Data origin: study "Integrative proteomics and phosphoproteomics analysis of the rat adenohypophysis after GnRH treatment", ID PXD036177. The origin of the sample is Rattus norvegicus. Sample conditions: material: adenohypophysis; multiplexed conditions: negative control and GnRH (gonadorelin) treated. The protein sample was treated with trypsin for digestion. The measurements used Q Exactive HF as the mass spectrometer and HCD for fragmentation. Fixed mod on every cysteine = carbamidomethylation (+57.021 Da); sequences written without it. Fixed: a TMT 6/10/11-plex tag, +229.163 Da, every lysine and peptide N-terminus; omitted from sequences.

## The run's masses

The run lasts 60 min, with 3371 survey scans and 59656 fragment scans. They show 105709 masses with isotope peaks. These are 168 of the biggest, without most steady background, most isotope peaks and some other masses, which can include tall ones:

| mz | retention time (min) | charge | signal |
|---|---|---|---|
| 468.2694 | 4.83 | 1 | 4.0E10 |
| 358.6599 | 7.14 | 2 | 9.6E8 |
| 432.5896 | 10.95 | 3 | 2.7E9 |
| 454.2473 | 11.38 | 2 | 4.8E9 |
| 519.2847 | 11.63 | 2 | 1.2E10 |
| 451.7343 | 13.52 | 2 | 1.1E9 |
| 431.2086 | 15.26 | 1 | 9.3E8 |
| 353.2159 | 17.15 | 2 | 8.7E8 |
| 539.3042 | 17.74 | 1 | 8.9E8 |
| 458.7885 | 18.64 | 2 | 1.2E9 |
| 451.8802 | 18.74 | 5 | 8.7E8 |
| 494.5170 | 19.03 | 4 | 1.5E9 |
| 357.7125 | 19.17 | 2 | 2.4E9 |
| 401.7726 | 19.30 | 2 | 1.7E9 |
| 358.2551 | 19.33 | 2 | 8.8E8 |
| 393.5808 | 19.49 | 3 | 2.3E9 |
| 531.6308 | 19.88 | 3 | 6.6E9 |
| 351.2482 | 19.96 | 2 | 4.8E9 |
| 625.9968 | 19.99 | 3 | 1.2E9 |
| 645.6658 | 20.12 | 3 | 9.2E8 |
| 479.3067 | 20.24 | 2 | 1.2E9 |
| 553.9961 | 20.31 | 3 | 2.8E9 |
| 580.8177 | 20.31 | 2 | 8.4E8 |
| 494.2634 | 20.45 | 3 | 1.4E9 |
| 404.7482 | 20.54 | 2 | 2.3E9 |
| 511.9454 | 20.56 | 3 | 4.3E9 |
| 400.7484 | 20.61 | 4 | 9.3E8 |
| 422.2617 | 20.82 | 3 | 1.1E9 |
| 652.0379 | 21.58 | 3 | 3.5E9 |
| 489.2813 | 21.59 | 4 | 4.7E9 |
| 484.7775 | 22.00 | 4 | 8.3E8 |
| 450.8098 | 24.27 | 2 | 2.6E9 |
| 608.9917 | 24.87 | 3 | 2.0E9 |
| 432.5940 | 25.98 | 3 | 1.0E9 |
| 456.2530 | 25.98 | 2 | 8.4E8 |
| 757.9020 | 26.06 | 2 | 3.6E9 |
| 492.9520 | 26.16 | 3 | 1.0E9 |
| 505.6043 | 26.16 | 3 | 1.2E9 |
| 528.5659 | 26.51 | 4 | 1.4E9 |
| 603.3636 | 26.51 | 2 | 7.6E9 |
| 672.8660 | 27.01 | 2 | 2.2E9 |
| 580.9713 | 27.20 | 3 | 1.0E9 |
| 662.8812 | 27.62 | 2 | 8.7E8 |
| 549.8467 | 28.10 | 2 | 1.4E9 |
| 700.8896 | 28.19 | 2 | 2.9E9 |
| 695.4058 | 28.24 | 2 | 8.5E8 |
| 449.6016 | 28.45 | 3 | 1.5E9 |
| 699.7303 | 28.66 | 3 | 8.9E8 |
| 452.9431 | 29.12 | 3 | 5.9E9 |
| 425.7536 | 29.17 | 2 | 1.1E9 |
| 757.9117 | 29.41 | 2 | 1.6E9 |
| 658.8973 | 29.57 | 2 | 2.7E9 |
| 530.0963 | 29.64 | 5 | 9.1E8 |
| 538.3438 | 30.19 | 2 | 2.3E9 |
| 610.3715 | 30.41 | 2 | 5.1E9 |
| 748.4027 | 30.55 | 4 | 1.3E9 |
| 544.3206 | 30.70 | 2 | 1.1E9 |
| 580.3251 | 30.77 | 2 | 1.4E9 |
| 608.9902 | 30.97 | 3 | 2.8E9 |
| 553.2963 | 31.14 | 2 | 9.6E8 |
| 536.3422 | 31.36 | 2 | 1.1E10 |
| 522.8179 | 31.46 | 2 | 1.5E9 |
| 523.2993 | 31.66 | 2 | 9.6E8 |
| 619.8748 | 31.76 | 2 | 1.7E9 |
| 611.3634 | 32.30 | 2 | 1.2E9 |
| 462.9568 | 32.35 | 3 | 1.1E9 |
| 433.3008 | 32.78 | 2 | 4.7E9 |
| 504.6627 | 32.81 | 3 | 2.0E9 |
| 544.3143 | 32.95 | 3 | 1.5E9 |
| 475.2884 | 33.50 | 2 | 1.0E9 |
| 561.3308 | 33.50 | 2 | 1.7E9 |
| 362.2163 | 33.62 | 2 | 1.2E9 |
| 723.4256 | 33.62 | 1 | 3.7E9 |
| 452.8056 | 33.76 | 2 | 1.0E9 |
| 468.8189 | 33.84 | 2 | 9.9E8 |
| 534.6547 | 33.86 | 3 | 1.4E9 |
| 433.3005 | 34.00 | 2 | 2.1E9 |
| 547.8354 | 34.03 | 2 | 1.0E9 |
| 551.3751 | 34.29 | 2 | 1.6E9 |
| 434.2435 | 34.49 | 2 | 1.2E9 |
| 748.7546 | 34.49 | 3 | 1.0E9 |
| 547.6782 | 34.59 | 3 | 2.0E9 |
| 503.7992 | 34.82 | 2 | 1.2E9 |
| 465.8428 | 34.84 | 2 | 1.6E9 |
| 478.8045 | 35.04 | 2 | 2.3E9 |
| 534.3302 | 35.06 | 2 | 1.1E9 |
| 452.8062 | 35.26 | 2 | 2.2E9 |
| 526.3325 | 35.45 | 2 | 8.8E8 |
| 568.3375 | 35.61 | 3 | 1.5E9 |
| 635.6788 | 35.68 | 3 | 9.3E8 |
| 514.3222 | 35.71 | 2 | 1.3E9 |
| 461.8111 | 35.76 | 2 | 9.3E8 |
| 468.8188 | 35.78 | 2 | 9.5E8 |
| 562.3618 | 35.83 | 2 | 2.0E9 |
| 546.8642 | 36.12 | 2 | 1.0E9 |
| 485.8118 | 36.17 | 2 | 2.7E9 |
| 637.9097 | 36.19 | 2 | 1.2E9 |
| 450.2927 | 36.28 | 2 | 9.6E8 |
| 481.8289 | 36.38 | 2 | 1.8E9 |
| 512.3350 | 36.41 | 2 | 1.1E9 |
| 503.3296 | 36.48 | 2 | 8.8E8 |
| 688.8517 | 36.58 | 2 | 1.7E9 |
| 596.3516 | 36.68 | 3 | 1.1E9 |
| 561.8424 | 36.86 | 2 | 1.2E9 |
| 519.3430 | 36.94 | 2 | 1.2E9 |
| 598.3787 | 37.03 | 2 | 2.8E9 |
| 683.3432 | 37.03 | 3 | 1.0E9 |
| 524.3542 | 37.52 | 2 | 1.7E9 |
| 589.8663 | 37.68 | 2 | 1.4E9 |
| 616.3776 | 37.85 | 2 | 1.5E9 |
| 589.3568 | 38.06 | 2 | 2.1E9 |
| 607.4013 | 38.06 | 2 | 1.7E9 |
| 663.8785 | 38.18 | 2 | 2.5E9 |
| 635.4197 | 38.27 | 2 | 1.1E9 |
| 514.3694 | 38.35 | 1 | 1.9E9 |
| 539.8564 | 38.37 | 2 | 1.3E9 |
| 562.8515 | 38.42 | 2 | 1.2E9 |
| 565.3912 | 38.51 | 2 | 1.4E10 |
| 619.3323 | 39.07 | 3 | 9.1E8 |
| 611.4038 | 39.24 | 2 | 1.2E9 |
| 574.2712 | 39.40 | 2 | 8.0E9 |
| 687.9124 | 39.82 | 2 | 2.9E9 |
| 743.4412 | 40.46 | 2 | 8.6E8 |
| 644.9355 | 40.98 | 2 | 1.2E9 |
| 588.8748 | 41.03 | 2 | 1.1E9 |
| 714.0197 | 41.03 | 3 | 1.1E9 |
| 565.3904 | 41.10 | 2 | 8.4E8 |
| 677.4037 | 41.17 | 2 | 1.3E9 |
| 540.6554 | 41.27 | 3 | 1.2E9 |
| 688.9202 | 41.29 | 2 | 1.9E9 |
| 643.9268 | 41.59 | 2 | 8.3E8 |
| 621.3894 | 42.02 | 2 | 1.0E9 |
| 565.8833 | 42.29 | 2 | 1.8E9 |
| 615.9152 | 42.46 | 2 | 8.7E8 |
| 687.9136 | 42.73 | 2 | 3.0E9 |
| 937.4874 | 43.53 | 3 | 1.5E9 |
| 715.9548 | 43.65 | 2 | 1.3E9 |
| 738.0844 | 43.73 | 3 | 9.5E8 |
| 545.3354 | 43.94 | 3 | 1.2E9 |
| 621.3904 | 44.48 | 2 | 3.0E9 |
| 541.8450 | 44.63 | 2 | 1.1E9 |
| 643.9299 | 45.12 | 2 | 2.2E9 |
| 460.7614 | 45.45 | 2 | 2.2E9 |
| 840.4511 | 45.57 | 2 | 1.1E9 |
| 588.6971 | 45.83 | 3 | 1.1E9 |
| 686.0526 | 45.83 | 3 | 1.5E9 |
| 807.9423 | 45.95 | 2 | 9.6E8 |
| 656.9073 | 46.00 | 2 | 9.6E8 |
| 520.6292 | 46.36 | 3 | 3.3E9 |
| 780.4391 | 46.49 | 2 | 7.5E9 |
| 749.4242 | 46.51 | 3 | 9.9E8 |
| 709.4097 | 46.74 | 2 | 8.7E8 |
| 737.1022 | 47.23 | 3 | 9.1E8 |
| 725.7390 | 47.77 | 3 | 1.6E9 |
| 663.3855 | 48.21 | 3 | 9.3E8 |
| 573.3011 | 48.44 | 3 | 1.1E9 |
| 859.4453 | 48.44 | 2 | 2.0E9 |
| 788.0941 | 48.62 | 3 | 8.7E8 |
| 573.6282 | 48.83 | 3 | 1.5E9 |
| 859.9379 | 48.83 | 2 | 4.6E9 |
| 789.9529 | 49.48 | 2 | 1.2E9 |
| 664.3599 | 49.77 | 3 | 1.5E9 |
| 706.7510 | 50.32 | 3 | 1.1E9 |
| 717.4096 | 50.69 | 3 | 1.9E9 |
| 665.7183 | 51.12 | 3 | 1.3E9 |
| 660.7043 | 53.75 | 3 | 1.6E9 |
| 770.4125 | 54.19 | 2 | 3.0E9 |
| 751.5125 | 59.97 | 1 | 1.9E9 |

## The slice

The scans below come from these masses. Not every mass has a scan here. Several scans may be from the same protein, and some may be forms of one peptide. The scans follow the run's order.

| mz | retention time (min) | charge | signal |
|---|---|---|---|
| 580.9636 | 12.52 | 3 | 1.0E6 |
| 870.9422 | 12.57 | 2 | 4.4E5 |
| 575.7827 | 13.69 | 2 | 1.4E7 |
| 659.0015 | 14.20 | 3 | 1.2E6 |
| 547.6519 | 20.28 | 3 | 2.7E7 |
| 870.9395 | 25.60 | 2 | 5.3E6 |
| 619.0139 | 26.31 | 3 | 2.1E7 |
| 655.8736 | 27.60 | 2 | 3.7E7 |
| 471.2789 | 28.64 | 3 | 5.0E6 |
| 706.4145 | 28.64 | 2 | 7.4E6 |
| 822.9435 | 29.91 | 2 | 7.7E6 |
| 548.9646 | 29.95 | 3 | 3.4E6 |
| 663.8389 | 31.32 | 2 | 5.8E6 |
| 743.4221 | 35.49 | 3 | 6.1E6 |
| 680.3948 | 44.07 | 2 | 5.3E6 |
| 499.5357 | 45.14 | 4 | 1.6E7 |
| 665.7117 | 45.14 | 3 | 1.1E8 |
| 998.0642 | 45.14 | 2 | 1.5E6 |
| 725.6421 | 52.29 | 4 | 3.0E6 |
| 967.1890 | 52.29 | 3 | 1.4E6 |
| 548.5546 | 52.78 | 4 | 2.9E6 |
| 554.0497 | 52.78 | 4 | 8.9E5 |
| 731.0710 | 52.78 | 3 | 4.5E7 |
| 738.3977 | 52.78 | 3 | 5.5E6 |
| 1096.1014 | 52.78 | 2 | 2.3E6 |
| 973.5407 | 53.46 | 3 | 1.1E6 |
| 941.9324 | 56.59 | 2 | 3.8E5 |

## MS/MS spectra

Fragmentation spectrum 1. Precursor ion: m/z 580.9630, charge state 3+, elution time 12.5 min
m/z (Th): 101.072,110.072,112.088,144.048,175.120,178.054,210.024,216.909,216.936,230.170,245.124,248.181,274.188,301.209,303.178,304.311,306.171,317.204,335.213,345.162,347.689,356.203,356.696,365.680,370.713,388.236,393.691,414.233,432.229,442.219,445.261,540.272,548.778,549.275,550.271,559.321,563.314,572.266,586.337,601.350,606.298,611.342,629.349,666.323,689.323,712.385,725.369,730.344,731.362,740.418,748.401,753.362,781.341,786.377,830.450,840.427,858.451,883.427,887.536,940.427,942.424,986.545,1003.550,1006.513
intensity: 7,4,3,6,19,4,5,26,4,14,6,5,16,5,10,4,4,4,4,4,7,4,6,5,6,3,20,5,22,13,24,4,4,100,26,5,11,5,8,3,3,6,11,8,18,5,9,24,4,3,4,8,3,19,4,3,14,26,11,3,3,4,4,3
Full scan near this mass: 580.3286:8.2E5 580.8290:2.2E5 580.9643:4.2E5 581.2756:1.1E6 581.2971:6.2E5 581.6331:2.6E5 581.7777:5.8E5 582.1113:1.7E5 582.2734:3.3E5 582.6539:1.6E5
Labelled peaks:
mz,ion
883.427,y9
445.261,b3
393.691,y8++
175.120,y1
786.377,y8
689.323,y7
230.170,cleaved tag
858.451,b7
442.219,y9++
629.349,b5
303.178,y3
101.072,Q immonium
611.342,b5-H2O
712.385,b6-H2O
301.209,b1
345.162,y7++
388.236,b2
601.350,a5
112.088,R-NH3 immonium
Peptide: ASGPSTQPPPSSDGAR
Confidence: 99%

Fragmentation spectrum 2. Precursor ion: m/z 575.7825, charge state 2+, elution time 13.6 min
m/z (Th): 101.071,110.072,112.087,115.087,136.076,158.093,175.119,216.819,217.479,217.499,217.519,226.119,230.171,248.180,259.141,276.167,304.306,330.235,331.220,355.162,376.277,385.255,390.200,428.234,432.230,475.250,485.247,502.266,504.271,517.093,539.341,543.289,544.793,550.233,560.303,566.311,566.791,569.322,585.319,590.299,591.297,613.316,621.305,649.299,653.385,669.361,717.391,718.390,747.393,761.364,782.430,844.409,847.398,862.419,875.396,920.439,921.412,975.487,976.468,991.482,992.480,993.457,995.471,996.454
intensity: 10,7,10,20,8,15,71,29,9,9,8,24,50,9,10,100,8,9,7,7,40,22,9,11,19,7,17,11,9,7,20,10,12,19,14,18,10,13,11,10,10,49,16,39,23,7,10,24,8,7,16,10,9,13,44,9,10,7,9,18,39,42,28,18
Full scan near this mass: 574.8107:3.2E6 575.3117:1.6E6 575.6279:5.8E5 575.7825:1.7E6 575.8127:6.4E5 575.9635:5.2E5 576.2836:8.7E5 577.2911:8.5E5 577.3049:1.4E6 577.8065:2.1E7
Labelled peaks:
mz,ion
276.167,y2
175.119,y1
230.171,cleaved tag
875.396,b5
649.299,b3
550.233,b2
621.305,a3
158.093,y1-NH3
502.266,y4
259.141,y2-NH3
112.087,R-NH3 immonium
390.200,b1
847.398,a5
761.364,y6
Peptide: CCVPETR
Confidence: 95%

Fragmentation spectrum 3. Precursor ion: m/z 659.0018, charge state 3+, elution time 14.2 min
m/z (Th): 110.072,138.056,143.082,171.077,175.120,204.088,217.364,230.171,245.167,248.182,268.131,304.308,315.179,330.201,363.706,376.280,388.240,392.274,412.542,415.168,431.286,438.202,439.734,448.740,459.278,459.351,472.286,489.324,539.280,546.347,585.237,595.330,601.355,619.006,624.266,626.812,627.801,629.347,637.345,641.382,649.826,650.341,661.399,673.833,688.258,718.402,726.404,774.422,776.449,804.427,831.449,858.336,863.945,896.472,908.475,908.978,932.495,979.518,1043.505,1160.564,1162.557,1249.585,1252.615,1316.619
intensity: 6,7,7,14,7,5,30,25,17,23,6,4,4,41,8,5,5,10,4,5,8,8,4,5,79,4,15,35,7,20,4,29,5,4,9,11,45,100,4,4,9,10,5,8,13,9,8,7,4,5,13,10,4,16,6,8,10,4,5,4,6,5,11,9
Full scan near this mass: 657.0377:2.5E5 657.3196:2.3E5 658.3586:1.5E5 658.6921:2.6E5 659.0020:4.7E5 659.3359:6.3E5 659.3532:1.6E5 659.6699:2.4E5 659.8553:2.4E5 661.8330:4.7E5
Labelled peaks:
mz,ion
629.347,b5
459.278,b3
330.201,y4++
489.324,y2
230.171,cleaved tag
546.347,y3
245.167,y2++
896.472,b8
171.077,internal P[Oxidation]G
831.449,y6
932.495,y7
1316.619,b12
431.286,a3
726.404,b6
438.202,internal P[Oxidation]GPP[Oxidation]G
673.833,y11++
143.082,internal P[Oxidation]G-CO
774.422,y5
268.131,internal P[Oxidation]GP
376.280,y1
601.355,a5
388.240,b2
1043.505,b9
415.168,internal PP[Oxidation]GM[Oxidation]
1249.585,y10
641.382,y4-H2O
585.237,internal P[Oxidation]GPP[Oxidation]GM[Oxidation]
Peptide: TGAP[Oxidation]GPP[Oxidation]GM[Oxidation]TGDP[Oxidation]GP[Oxidation]K
Confidence: 75%

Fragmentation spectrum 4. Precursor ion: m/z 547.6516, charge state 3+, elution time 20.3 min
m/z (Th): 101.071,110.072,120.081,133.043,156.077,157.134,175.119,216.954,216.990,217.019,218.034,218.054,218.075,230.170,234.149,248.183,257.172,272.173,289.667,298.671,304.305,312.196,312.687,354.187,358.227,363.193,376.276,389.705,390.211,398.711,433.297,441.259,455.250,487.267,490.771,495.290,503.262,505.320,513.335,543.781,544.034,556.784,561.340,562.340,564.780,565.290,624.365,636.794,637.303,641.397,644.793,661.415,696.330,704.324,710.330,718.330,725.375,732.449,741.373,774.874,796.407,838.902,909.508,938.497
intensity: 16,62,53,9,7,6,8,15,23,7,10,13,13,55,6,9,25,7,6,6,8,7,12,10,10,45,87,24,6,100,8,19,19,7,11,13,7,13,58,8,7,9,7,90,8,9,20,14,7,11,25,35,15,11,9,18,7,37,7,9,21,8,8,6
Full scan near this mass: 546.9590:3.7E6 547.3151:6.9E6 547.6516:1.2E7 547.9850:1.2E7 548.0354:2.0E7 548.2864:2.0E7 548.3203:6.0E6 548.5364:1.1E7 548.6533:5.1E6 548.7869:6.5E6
Labelled peaks:
mz,ion
398.711,b5++
562.340,y3
376.276,y1
110.072,H immonium
230.170,cleaved tag
363.193,b4++
732.449,y5
661.415,y4
389.705,b5-H2O++
796.407,b5
455.250,b6++
101.071,Q immonium
495.290,b2
505.320,y2
490.771,b7++
358.227,b1
354.187,b4-H2O++
909.508,b6
725.375,b4
298.671,b3++
289.667,b3-H2O++
Peptide: QHTEAIAVGEK
Confidence: 99%

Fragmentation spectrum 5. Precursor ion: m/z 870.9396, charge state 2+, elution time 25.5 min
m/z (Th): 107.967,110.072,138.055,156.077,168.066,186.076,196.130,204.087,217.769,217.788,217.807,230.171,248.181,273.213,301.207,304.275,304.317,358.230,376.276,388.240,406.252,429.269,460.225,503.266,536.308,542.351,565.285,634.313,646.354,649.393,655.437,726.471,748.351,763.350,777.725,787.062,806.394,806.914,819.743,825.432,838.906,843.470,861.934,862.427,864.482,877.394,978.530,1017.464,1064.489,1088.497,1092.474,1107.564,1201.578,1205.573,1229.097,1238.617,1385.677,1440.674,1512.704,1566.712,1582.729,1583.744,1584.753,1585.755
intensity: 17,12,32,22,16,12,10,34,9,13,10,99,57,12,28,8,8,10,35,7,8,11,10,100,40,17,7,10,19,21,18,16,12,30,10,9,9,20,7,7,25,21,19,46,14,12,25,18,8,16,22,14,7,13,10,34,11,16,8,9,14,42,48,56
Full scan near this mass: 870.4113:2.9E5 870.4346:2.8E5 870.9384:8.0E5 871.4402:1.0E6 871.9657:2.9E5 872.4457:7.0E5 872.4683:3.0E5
Labelled peaks: -
Peptide: no reliable match

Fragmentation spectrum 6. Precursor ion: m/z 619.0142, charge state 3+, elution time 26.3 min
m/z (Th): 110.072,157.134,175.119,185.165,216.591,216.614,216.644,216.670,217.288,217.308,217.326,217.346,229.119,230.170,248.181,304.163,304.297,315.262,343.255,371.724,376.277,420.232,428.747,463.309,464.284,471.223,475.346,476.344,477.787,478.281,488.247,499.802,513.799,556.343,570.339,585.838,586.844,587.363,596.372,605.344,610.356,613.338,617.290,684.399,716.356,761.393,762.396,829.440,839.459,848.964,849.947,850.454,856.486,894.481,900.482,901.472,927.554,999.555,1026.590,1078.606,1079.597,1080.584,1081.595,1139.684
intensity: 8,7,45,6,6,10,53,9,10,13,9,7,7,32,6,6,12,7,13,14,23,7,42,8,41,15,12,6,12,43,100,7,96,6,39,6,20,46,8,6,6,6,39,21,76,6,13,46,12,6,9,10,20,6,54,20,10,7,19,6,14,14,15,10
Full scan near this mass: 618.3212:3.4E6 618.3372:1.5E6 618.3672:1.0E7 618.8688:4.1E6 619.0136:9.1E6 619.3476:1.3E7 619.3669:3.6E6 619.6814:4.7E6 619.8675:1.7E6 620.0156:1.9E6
Labelled peaks:
mz,ion
488.247,y4
513.799,b8++
716.356,y6
900.482,y8
829.440,y7
175.119,y1
478.281,b7++
428.747,b6++
617.290,y5
570.339,b9++
230.170,cleaved tag
684.399,b11++
856.486,b6
1026.590,b8
471.223,y4-NH3
371.724,b5++
839.459,b6-NH3
1139.684,b9
596.372,b4-NH3
999.555,y9
420.232,b6-NH3++
229.119,internal VE
613.338,prec-NH3+++
304.163,y2
Peptide: RVGAENVAIVEPSER
Confidence: 99%

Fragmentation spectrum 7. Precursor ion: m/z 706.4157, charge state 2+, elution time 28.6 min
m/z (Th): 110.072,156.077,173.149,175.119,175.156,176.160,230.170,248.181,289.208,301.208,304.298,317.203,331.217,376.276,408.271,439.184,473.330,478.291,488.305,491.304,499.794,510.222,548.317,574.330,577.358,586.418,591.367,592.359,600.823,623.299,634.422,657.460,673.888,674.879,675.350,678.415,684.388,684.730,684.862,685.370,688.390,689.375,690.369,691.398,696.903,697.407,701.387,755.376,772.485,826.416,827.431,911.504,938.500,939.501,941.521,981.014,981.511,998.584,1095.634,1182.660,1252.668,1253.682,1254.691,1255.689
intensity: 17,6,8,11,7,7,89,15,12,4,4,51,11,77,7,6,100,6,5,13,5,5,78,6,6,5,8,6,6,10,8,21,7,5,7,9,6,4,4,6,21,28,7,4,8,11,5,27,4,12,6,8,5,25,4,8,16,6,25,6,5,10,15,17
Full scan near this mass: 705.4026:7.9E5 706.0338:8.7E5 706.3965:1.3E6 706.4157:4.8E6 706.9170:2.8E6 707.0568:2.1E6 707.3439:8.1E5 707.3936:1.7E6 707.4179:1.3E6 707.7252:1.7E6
Labelled peaks:
mz,ion
473.330,y2
230.170,cleaved tag
548.317,y8++
376.276,y1
317.203,b1
755.376,b5
939.501,b7
1095.634,y8
657.460,y4
826.416,b6
289.208,a1
697.407,prec-H2O++
911.504,a7
439.184,internal PPED
998.584,y7
510.222,internal PPEDA
586.418,y3
499.794,y7++
772.485,y5
Peptide: SPPEDAIPK
Confidence: 99%

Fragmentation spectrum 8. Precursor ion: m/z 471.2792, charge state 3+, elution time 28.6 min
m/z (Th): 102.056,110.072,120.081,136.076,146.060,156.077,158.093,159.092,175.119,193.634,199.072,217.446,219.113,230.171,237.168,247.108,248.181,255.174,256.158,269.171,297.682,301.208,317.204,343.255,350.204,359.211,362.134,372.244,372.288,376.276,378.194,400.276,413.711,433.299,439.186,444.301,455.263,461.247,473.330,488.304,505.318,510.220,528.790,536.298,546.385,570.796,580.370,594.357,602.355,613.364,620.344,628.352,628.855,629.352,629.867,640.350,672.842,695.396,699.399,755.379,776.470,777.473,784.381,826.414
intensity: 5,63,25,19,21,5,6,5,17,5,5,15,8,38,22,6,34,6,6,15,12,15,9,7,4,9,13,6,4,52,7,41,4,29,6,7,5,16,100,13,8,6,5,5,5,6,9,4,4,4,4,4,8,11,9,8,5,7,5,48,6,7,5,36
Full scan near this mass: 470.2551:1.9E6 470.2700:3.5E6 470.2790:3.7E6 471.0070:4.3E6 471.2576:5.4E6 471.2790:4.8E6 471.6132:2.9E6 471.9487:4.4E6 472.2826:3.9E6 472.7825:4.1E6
Same neutral mass as scan 7, at another charge and at about the same time. The peaks in common include scan 7's b1, b5, b6, y1 and y2.
Labelled peaks:
mz,ion
473.330,y2
376.276,y1
755.379,b5
230.171,cleaved tag
826.414,b6
237.168,y2++
317.204,b1
640.350,b4
510.220,internal PPEDA
439.186,internal PPED
102.056,E immonium
Peptide: SPPEDAIPK
Confidence: 99%

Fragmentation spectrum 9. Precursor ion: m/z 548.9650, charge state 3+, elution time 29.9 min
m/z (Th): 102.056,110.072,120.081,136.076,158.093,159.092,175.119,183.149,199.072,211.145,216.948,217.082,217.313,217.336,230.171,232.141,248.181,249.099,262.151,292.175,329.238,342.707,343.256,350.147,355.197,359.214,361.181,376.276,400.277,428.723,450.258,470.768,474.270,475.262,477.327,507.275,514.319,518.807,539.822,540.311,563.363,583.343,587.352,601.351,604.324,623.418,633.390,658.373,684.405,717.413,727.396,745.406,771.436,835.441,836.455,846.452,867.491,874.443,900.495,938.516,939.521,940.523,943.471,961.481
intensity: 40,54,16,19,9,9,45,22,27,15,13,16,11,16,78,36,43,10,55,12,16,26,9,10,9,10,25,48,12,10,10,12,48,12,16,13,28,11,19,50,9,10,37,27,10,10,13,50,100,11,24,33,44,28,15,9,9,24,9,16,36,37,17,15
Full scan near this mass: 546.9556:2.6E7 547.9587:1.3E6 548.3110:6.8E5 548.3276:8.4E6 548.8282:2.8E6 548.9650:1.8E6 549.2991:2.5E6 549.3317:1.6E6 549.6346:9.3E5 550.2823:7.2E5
Labelled peaks:
mz,ion
684.405,y6
230.171,cleaved tag
658.373,b6
474.270,y4
175.119,y1
771.436,y7
102.056,E immonium
587.352,y5
232.141,y2
745.406,b7
514.319,b4
199.072,internal SE-H2O
601.351,b5
342.707,y6++
361.181,y3
727.396,b7-H2O
874.443,b8
183.149,internal PL-CO
943.471,b9-H2O
217.082,internal SE
329.238,b1
961.481,b9
211.145,internal PL
400.277,b2
717.413,a7
583.343,b5-H2O
158.093,y1-NH3
846.452,a8
Peptide: VAGGSGSESPLLEGR
Confidence: 99%

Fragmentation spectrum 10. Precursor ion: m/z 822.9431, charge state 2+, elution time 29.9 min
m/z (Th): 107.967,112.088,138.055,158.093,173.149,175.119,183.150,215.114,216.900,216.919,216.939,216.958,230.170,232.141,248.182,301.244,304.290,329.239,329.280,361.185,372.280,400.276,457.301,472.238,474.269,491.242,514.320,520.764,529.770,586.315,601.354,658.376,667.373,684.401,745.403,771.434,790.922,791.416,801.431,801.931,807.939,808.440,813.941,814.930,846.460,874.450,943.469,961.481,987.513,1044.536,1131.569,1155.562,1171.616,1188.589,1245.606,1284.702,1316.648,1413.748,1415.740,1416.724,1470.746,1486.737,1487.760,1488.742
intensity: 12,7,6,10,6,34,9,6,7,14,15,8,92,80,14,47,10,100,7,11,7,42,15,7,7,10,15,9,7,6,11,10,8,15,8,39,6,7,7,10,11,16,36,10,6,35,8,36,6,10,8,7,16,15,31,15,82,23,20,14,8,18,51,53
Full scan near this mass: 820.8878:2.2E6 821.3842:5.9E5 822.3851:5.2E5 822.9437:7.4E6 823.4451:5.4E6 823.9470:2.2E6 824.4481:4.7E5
The same neutral mass as scan 9, in a different charge state and at about the same time. Shared peaks include scan 9's b8, b9, y1, y2, y3, y4, y6 and y7.
Labelled peaks:
mz,ion
329.239,b1
230.170,cleaved tag
1316.648,y14
232.141,y2
301.244,a1
400.276,b2
771.434,y7
813.941,prec-H2O++
961.481,b9
874.450,b8
175.119,y1
1245.606,y13
1413.748,b13
1171.616,b11
514.320,b4
1284.702,b12
684.401,y6
457.301,b3
1188.589,y12
601.354,b5
361.185,y3
1044.536,y10
658.376,b6
158.093,y1-NH3
745.403,b7
943.469,b9-H2O
1131.569,y11
1470.746,b14
667.373,y6-NH3
112.088,R-NH3 immonium
474.269,y4
372.280,a2
215.114,y2-NH3
987.513,y9
Peptide: VAGGSGSESPLLEGR
Confidence: 99%

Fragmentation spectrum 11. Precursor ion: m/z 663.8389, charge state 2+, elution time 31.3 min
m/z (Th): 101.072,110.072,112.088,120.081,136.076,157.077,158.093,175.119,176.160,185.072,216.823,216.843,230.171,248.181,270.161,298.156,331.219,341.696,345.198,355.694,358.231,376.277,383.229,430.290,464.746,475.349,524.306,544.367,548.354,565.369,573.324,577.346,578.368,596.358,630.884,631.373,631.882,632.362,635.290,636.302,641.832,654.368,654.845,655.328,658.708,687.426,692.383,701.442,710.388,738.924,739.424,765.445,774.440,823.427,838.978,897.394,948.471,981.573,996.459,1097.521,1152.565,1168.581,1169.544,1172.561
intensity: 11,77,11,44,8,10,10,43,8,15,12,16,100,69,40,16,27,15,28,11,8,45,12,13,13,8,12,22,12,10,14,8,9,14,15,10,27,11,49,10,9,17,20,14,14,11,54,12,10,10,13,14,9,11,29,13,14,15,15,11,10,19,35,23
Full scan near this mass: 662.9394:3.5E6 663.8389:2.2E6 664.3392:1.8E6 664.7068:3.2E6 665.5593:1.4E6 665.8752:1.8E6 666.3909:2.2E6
Labelled peaks:
mz,ion
230.171,cleaved tag
692.383,b4
635.290,y6
120.081,F immonium
175.119,y1
331.219,b1
654.845,prec-H2O++
996.459,y9
655.328,prec-NH3++
430.290,b2
897.394,y8
101.072,Q immonium
112.088,R-NH3 immonium
823.427,b5
1152.565,b9
158.093,y1-NH3
577.346,b3
Peptide: TVFDMSGQGR
Confidence: 99%

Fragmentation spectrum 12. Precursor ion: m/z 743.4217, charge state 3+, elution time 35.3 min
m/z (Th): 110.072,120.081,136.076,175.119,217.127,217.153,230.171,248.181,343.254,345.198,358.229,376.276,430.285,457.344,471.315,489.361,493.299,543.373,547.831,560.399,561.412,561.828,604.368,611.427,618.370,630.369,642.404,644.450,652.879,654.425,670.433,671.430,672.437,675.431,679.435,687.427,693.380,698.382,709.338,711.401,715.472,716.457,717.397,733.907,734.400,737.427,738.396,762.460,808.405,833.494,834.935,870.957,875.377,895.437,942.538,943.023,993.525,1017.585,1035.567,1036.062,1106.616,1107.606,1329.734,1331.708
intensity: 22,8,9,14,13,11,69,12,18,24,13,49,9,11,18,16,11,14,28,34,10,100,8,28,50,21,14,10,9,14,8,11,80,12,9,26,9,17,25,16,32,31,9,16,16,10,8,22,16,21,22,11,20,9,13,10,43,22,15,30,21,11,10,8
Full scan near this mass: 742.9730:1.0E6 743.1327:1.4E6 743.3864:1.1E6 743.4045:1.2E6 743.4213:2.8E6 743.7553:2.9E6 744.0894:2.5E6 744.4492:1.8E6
Labelled peaks:
mz,ion
561.828,b5++
230.171,cleaved tag
618.370,b6++
376.276,y1
993.525,y7
560.399,y3
345.198,b1
834.935,b10++
110.072,H immonium
762.460,y5
1106.616,y8
833.494,y6
698.382,b7++
489.361,y2
733.907,b8++
543.373,y3-NH3
942.538,y12++
675.431,y4
493.299,b4++
737.427,prec-H2O+++
Peptide: DKPWHICASDALK
Confidence: 99%

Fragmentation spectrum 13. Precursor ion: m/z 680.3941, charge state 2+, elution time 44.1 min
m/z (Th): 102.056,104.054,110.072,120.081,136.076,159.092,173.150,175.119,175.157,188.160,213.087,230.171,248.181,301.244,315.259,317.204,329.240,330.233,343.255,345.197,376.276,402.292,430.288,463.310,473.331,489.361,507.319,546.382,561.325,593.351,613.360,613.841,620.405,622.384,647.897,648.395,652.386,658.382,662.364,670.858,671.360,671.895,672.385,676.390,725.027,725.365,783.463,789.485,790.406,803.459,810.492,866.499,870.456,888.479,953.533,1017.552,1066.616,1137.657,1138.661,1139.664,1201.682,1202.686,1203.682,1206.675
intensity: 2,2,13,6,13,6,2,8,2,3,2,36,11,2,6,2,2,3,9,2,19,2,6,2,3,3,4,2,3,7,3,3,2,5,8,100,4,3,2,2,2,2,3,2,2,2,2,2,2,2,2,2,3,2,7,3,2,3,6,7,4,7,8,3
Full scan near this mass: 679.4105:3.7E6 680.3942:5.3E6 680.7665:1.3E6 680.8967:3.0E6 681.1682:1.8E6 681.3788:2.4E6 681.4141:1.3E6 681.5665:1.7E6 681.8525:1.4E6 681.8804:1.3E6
Labelled peaks:
mz,ion
648.395,prec-CH4SO++
230.171,cleaved tag
376.276,y1
136.076,Y immonium
343.255,b1
953.533,y6-CH4SO
315.259,a1
430.288,b2
507.319,y2
620.405,y3
783.463,y4
866.499,y5-CH4SO
104.054,M immonium
676.390,b4-CH4SO
402.292,a2
Peptide: ISM[Oxidation]YLMK
Confidence: 99%

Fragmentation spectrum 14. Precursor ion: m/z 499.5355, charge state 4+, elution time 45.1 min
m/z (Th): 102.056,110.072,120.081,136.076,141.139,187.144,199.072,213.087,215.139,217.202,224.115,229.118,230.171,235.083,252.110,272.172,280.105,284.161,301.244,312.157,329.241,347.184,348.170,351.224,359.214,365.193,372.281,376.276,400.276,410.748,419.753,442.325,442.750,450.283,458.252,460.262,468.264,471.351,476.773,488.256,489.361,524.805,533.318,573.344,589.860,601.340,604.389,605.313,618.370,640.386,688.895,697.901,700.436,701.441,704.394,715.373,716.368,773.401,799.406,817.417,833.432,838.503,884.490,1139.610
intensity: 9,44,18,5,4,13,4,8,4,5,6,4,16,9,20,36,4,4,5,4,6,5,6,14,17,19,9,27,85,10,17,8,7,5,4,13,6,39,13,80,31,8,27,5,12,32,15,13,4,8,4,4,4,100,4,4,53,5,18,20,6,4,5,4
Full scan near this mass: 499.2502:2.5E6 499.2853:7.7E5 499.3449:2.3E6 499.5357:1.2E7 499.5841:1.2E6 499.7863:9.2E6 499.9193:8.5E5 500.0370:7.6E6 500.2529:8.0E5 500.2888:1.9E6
Labelled peaks:
mz,ion
701.441,y4
488.256,b2
716.368,b4
110.072,H immonium
471.351,y2-H2O
601.340,b3
489.361,y2
533.318,y7++
376.276,y1
817.417,b5
252.110,internal NH
365.193,internal LNH
799.406,b5-H2O
419.753,y5++
359.214,b1
230.171,cleaved tag
604.389,y3
351.224,y4++
187.144,internal TL-CO
476.773,y6++
460.262,a2
589.860,y8++
410.748,y5-H2O++
102.056,E immonium
524.805,y7-NH3++
640.386,y9++
213.087,internal PD
224.115,internal NH-CO
468.264,y6-NH3++
573.344,a3
229.118,internal LD
838.503,y5
1139.610,b8-H2O
688.895,y10-H2O++
215.139,internal TL
697.901,y10++
Peptide: EELDTLLNHPDIK
Confidence: 99%

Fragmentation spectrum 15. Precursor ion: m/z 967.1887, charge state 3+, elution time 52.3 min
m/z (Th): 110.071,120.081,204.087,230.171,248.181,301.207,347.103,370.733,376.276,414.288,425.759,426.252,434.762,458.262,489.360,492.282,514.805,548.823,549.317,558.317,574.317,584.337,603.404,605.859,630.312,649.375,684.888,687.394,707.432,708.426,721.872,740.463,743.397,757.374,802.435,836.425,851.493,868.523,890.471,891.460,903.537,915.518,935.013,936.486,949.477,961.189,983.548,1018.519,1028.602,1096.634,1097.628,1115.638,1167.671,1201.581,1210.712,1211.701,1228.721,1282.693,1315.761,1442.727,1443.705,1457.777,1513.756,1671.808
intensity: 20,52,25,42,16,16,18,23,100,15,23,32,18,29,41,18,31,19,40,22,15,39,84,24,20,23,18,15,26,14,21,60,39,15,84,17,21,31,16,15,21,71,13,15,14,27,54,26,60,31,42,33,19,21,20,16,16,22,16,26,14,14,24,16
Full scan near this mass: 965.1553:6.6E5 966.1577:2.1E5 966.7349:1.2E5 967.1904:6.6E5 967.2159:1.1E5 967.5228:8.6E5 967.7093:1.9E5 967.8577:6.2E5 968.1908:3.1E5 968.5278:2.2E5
Labelled peaks:
mz,ion
376.276,y1
603.404,y3
802.435,b5
915.518,b6
1028.602,b7
740.463,y4
983.548,y6
1097.628,b8-H2O
230.171,cleaved tag
489.360,y2
584.337,y8++
1115.638,b8
426.252,y5-NH3++
868.523,y5
1096.634,y7
961.189,prec-H2O+++
1442.727,y10
1513.756,y11
370.733,y4++
1282.693,y9
851.493,y5-NH3
721.872,y10++
1210.712,b9-H2O
110.071,H immonium
548.823,y7++
1167.671,y8
434.762,y5++
347.103,internal ACD
492.282,y6++
836.425,y13++
301.207,b1
1228.721,b9
1315.761,b10
1671.808,y13
936.486,y15++
757.374,y11++
687.394,b4
414.288,b2
574.317,b3
Peptide: ALCLDLLSLSAACDALDQHNLK
Confidence: 99%

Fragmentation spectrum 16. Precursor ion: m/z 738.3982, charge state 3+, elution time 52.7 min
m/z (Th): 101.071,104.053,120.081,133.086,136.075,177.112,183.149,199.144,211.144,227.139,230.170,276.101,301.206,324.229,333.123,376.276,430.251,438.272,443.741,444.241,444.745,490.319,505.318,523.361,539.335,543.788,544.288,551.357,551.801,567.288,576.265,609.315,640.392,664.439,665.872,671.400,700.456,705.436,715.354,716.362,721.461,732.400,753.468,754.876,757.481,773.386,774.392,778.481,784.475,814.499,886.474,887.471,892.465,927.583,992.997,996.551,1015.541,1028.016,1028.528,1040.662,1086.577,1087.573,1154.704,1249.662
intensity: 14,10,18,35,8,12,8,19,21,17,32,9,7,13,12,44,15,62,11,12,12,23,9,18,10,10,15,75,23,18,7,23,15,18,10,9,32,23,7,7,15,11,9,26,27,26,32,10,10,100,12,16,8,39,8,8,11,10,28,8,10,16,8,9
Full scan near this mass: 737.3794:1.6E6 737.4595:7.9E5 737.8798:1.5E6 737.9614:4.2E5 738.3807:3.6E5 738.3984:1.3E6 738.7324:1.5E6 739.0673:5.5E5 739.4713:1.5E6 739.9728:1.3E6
Labelled peaks:
mz,ion
376.276,y1
230.170,cleaved tag
609.315,y8++
705.436,y4
120.081,F immonium
430.251,b2
784.475,b6
671.400,b5
505.318,y2
996.551,b8
892.465,y14++
715.354,y10++
301.206,b1
Peptide: AELGALPDDFIDSLEK + a sodium ion in place of a proton (+21.982 Da) (site open)
Confidence: 90%

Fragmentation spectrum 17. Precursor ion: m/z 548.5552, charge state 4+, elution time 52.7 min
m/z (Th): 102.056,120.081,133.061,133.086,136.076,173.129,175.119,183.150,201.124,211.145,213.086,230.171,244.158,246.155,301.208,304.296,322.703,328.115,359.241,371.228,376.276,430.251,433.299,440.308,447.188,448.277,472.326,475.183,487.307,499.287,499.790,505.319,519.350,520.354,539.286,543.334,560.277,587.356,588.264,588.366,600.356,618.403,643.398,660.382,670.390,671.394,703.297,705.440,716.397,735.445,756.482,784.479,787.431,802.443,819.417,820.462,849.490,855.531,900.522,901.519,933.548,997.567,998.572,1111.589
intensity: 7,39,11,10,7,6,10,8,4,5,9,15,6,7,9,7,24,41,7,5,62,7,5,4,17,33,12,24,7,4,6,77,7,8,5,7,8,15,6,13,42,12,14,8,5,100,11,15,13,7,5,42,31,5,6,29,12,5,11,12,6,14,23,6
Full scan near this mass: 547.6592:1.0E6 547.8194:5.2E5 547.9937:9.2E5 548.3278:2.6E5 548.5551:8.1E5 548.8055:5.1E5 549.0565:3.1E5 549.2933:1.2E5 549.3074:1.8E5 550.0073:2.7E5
Against scan 16, this peptide measures about 21.98 Da lighter. The peaks in common include scan 16's b1, b2, b5, b6, y1, y2 and y4.
Labelled peaks:
mz,ion
671.394,b5
505.319,y2
376.276,y1
600.356,b4
784.479,b6
328.115,internal PDD
120.081,F immonium
820.462,y5
475.183,internal PDDF
705.440,y4
230.171,cleaved tag
643.398,a5
618.403,y3
703.297,internal PDDFID
301.208,b1
213.086,internal PD
183.150,internal LP-CO
543.334,b3
102.056,E immonium
487.307,y2-H2O
430.251,b2
1111.589,b9
588.264,internal PDDFI
173.129,internal SL-CO
933.548,y6
244.158,y2-H2O++
211.145,internal LP
756.482,a6
201.124,internal SL
Peptide: AELGALPDDFIDSLEK
Confidence: 99%

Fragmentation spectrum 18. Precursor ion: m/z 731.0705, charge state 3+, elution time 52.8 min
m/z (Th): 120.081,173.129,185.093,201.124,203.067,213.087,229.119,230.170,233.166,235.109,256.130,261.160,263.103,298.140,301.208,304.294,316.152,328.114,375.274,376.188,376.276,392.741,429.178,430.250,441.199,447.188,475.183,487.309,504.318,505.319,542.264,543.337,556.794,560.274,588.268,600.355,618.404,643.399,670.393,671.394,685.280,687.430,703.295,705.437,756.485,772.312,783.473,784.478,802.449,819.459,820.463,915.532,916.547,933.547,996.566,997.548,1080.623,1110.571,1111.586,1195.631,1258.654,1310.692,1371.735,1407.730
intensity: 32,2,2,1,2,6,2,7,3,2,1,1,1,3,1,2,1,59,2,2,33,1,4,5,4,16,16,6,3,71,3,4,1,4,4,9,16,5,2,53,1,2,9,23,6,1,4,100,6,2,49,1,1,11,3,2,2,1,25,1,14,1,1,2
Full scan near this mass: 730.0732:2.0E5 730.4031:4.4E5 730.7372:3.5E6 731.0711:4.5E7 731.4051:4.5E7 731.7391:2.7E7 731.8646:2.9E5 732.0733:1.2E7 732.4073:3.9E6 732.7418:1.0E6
Same neutral mass as scan 17, in a different charge state and at about the same time. Recurring here: scan 17's b6, b9, y1, y2, y3, y4, y5 and y6.
Labelled peaks:
mz,ion
784.478,b6
505.319,y2
328.114,internal PDD
671.394,b5
820.463,y5
376.276,y1
120.081,F immonium
1111.586,b9
705.437,y4
475.183,internal PDDF
618.404,y3
1258.654,b10
933.547,y6
600.355,b4
703.295,internal PDDFID
230.170,cleaved tag
756.485,a6
802.449,y5-H2O
213.087,internal PD
487.309,y2-H2O
643.399,a5
430.250,b2
543.337,b3
441.199,internal LPDD
588.268,internal PDDFI
298.140,internal IDS-H2O
996.566,b8
233.166,internal FI-CO
229.119,internal ID
1407.730,y10
687.430,y4-H2O
376.188,internal DFI
173.129,internal SL-CO
185.093,internal PD-CO
235.109,internal DF-CO
203.067,internal DS
1080.623,y7
201.124,internal SL
261.160,internal FI
316.152,internal IDS
915.532,y6-H2O
263.103,internal DF
301.208,b1
1195.631,y8
1371.735,b11
Peptide: AELGALPDDFIDSLEK
Confidence: 99%

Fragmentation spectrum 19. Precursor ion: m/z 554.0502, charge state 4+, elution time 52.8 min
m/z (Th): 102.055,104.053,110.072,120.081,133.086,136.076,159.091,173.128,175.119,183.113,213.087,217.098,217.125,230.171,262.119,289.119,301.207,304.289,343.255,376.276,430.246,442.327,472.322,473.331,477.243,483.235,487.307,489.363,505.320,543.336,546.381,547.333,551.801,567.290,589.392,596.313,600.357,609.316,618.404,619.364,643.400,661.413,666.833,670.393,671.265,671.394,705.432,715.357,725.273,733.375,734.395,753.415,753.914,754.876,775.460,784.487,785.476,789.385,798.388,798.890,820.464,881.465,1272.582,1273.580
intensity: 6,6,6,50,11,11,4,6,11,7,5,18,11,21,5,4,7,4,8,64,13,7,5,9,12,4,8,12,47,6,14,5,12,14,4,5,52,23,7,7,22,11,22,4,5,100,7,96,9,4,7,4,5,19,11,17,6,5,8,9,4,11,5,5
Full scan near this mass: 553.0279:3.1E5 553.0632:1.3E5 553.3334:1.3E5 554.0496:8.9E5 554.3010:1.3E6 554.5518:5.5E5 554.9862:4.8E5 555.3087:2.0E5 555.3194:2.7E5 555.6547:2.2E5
Same neutral mass as scan 16, at another charge and at about the same time. Shared peaks include that scan's b1, b5, y1, y2, y4, y8++ and y10++.
Labelled peaks:
mz,ion
671.394,b5
715.357,y10++
376.276,y1
600.357,b4
120.081,F immonium
505.320,y2
609.316,y8++
666.833,y9++
643.400,a5
230.171,cleaved tag
725.273,internal PDD[Cation:Na]FID
487.307,y2-H2O
705.432,y4
301.207,b1
618.404,y3
102.055,E immonium
543.336,b3
213.087,internal PD
820.464,y5
Peptide: AELGALPDDFIDSLEK plus a sodium ion in place of a proton (+21.982 Da), site not determined
Confidence: 90%

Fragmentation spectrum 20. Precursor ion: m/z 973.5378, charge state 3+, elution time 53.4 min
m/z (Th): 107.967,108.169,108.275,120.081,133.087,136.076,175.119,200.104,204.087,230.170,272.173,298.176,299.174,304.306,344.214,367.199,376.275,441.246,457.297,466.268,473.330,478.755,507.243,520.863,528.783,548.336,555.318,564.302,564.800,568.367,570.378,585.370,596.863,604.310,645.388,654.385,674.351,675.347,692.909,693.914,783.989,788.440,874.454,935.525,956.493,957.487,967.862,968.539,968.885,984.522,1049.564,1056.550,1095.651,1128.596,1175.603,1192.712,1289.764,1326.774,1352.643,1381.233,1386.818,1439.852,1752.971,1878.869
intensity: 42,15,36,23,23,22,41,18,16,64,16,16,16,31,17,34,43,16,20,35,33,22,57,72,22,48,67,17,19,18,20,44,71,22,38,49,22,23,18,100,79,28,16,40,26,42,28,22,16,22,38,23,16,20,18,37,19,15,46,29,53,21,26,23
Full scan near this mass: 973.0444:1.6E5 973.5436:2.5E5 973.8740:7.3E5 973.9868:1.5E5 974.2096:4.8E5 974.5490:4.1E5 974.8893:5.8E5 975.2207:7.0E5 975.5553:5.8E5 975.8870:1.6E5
Labelled peaks:
mz,ion
783.989,b11++
520.863,b5++
230.170,cleaved tag
1352.643,y11
175.119,y1
935.525,b14++
1049.564,y8
967.862,prec-NH3+++
1878.869,y17
120.081,F immonium
570.378,b3
457.297,b2
344.214,b1
Peptide: NLILKPGGSLDGMDMLQNFLQR
Confidence: 90%

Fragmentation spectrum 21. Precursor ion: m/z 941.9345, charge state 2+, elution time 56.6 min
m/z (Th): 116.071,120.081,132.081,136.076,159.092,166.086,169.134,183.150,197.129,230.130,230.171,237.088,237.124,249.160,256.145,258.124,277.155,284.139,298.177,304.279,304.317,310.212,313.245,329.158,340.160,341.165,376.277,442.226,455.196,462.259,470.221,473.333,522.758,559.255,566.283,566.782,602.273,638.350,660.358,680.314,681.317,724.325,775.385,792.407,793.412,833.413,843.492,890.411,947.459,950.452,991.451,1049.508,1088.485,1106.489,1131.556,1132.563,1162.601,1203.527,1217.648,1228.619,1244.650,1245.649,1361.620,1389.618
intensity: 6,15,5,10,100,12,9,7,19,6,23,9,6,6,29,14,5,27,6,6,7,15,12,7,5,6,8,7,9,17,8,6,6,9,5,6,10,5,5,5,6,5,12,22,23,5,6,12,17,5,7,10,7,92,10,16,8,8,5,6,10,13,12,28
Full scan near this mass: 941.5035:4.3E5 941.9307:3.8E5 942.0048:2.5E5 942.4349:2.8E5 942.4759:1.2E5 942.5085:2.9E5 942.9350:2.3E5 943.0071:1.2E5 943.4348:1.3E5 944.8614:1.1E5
Labelled peaks:
mz,ion
159.092,W immonium
1106.489,b8
1389.618,b10
230.171,cleaved tag
462.259,b2
120.081,F immonium
890.411,b6
775.385,b5
166.086,y1
1361.620,a10
470.221,internal PWW
1203.527,b9
1088.485,b8-H2O
991.451,b7
329.158,internal WAA
237.124,y2
660.358,b4
680.314,y5
Peptide: MTPTDDTDPWWAAF
Confidence: 99%

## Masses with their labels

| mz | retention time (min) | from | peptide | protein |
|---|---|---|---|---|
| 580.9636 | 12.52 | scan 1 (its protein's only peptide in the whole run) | ASGPSTQPPPSSDGAR | Plpp7 (rests on one peptide) |
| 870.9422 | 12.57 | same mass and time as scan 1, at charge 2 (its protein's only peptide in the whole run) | ASGPSTQPPPSSDGAR | Plpp7 (rests on one peptide) |
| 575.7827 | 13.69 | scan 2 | CCVPETR | Nln |
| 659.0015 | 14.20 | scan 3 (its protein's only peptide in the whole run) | TGAP[Oxidation]GPP[Oxidation]GM[Oxidation]TGDP[Oxidation]GP[Oxidation]K (uncertain) | Col4a4, if the peptide is right (rests on one peptide) |
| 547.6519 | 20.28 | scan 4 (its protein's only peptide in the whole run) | QHTEAIAVGEK | Cnot10 (rests on one peptide) |
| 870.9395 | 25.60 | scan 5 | not assigned | - |
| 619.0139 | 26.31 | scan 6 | RVGAENVAIVEPSER | Sqor |
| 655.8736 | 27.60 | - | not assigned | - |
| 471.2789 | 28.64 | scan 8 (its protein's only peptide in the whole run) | SPPEDAIPK | Rcc1 (rests on one peptide) |
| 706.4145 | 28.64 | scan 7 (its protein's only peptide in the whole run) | SPPEDAIPK | Rcc1 (rests on one peptide) |
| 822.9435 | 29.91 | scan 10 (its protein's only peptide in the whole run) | VAGGSGSESPLLEGR | Ptdss2 (rests on one peptide) |
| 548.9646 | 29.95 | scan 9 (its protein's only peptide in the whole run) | VAGGSGSESPLLEGR | Ptdss2 (rests on one peptide) |
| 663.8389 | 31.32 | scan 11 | TVFDMSGQGR | Arl6 |
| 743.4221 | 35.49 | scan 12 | DKPWHICASDALK | Arl6 |
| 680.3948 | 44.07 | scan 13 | ISM[Oxidation]YLMK | Sqor |
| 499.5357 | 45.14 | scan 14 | EELDTLLNHPDIK | Arl6 |
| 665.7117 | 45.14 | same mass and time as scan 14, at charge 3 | EELDTLLNHPDIK | Arl6 |
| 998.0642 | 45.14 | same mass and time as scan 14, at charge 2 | EELDTLLNHPDIK | Arl6 |
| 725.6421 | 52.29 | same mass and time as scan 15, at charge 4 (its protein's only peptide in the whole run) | ALCLDLLSLSAACDALDQHNLK | Dmd (rests on one peptide) |
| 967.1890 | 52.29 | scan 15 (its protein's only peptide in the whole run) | ALCLDLLSLSAACDALDQHNLK | Dmd (rests on one peptide) |
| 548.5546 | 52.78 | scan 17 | AELGALPDDFIDSLEK | Nln |
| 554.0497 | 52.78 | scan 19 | AELGALPDDFIDSLEK, carrying a sodium ion in place of a proton (+21.982 Da) at an undetermined site | Nln |
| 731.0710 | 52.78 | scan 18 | AELGALPDDFIDSLEK | Nln |
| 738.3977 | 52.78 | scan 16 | AELGALPDDFIDSLEK and a sodium ion in place of a proton (+21.982 Da), position not fixed by the fragments | Nln |
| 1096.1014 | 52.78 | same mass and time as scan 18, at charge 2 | AELGALPDDFIDSLEK | Nln |
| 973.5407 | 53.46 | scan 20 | NLILKPGGSLDGMDMLQNFLQR | Nln |
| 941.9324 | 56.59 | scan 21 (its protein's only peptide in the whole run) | MTPTDDTDPWWAAF | Acy1a (or a close relative) (rests on one peptide) |

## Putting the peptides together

- Scans 2, 16, 17, 18, 19 and 20: 3 peptides of Neurolysin, mitochondrial (Nln, P42676). These scans cover residues 218-233, 255-261 and 667-688 of its 704 residues.
- Scans 6 and 13: 2 peptides of Sulfide:quinone oxidoreductase, mitochondrial (Sqor, A0A9K3Y7D1). These scans cover residues 65-79 and 412-418 of its 450 residues.
- Scans 11, 12 and 14: 3 peptides of ADP-ribosylation factor-like protein 6 (Arl6, A0ABK0LT77). These scans cover residues 95-104, 136-148 and 183-195 of its 215 residues.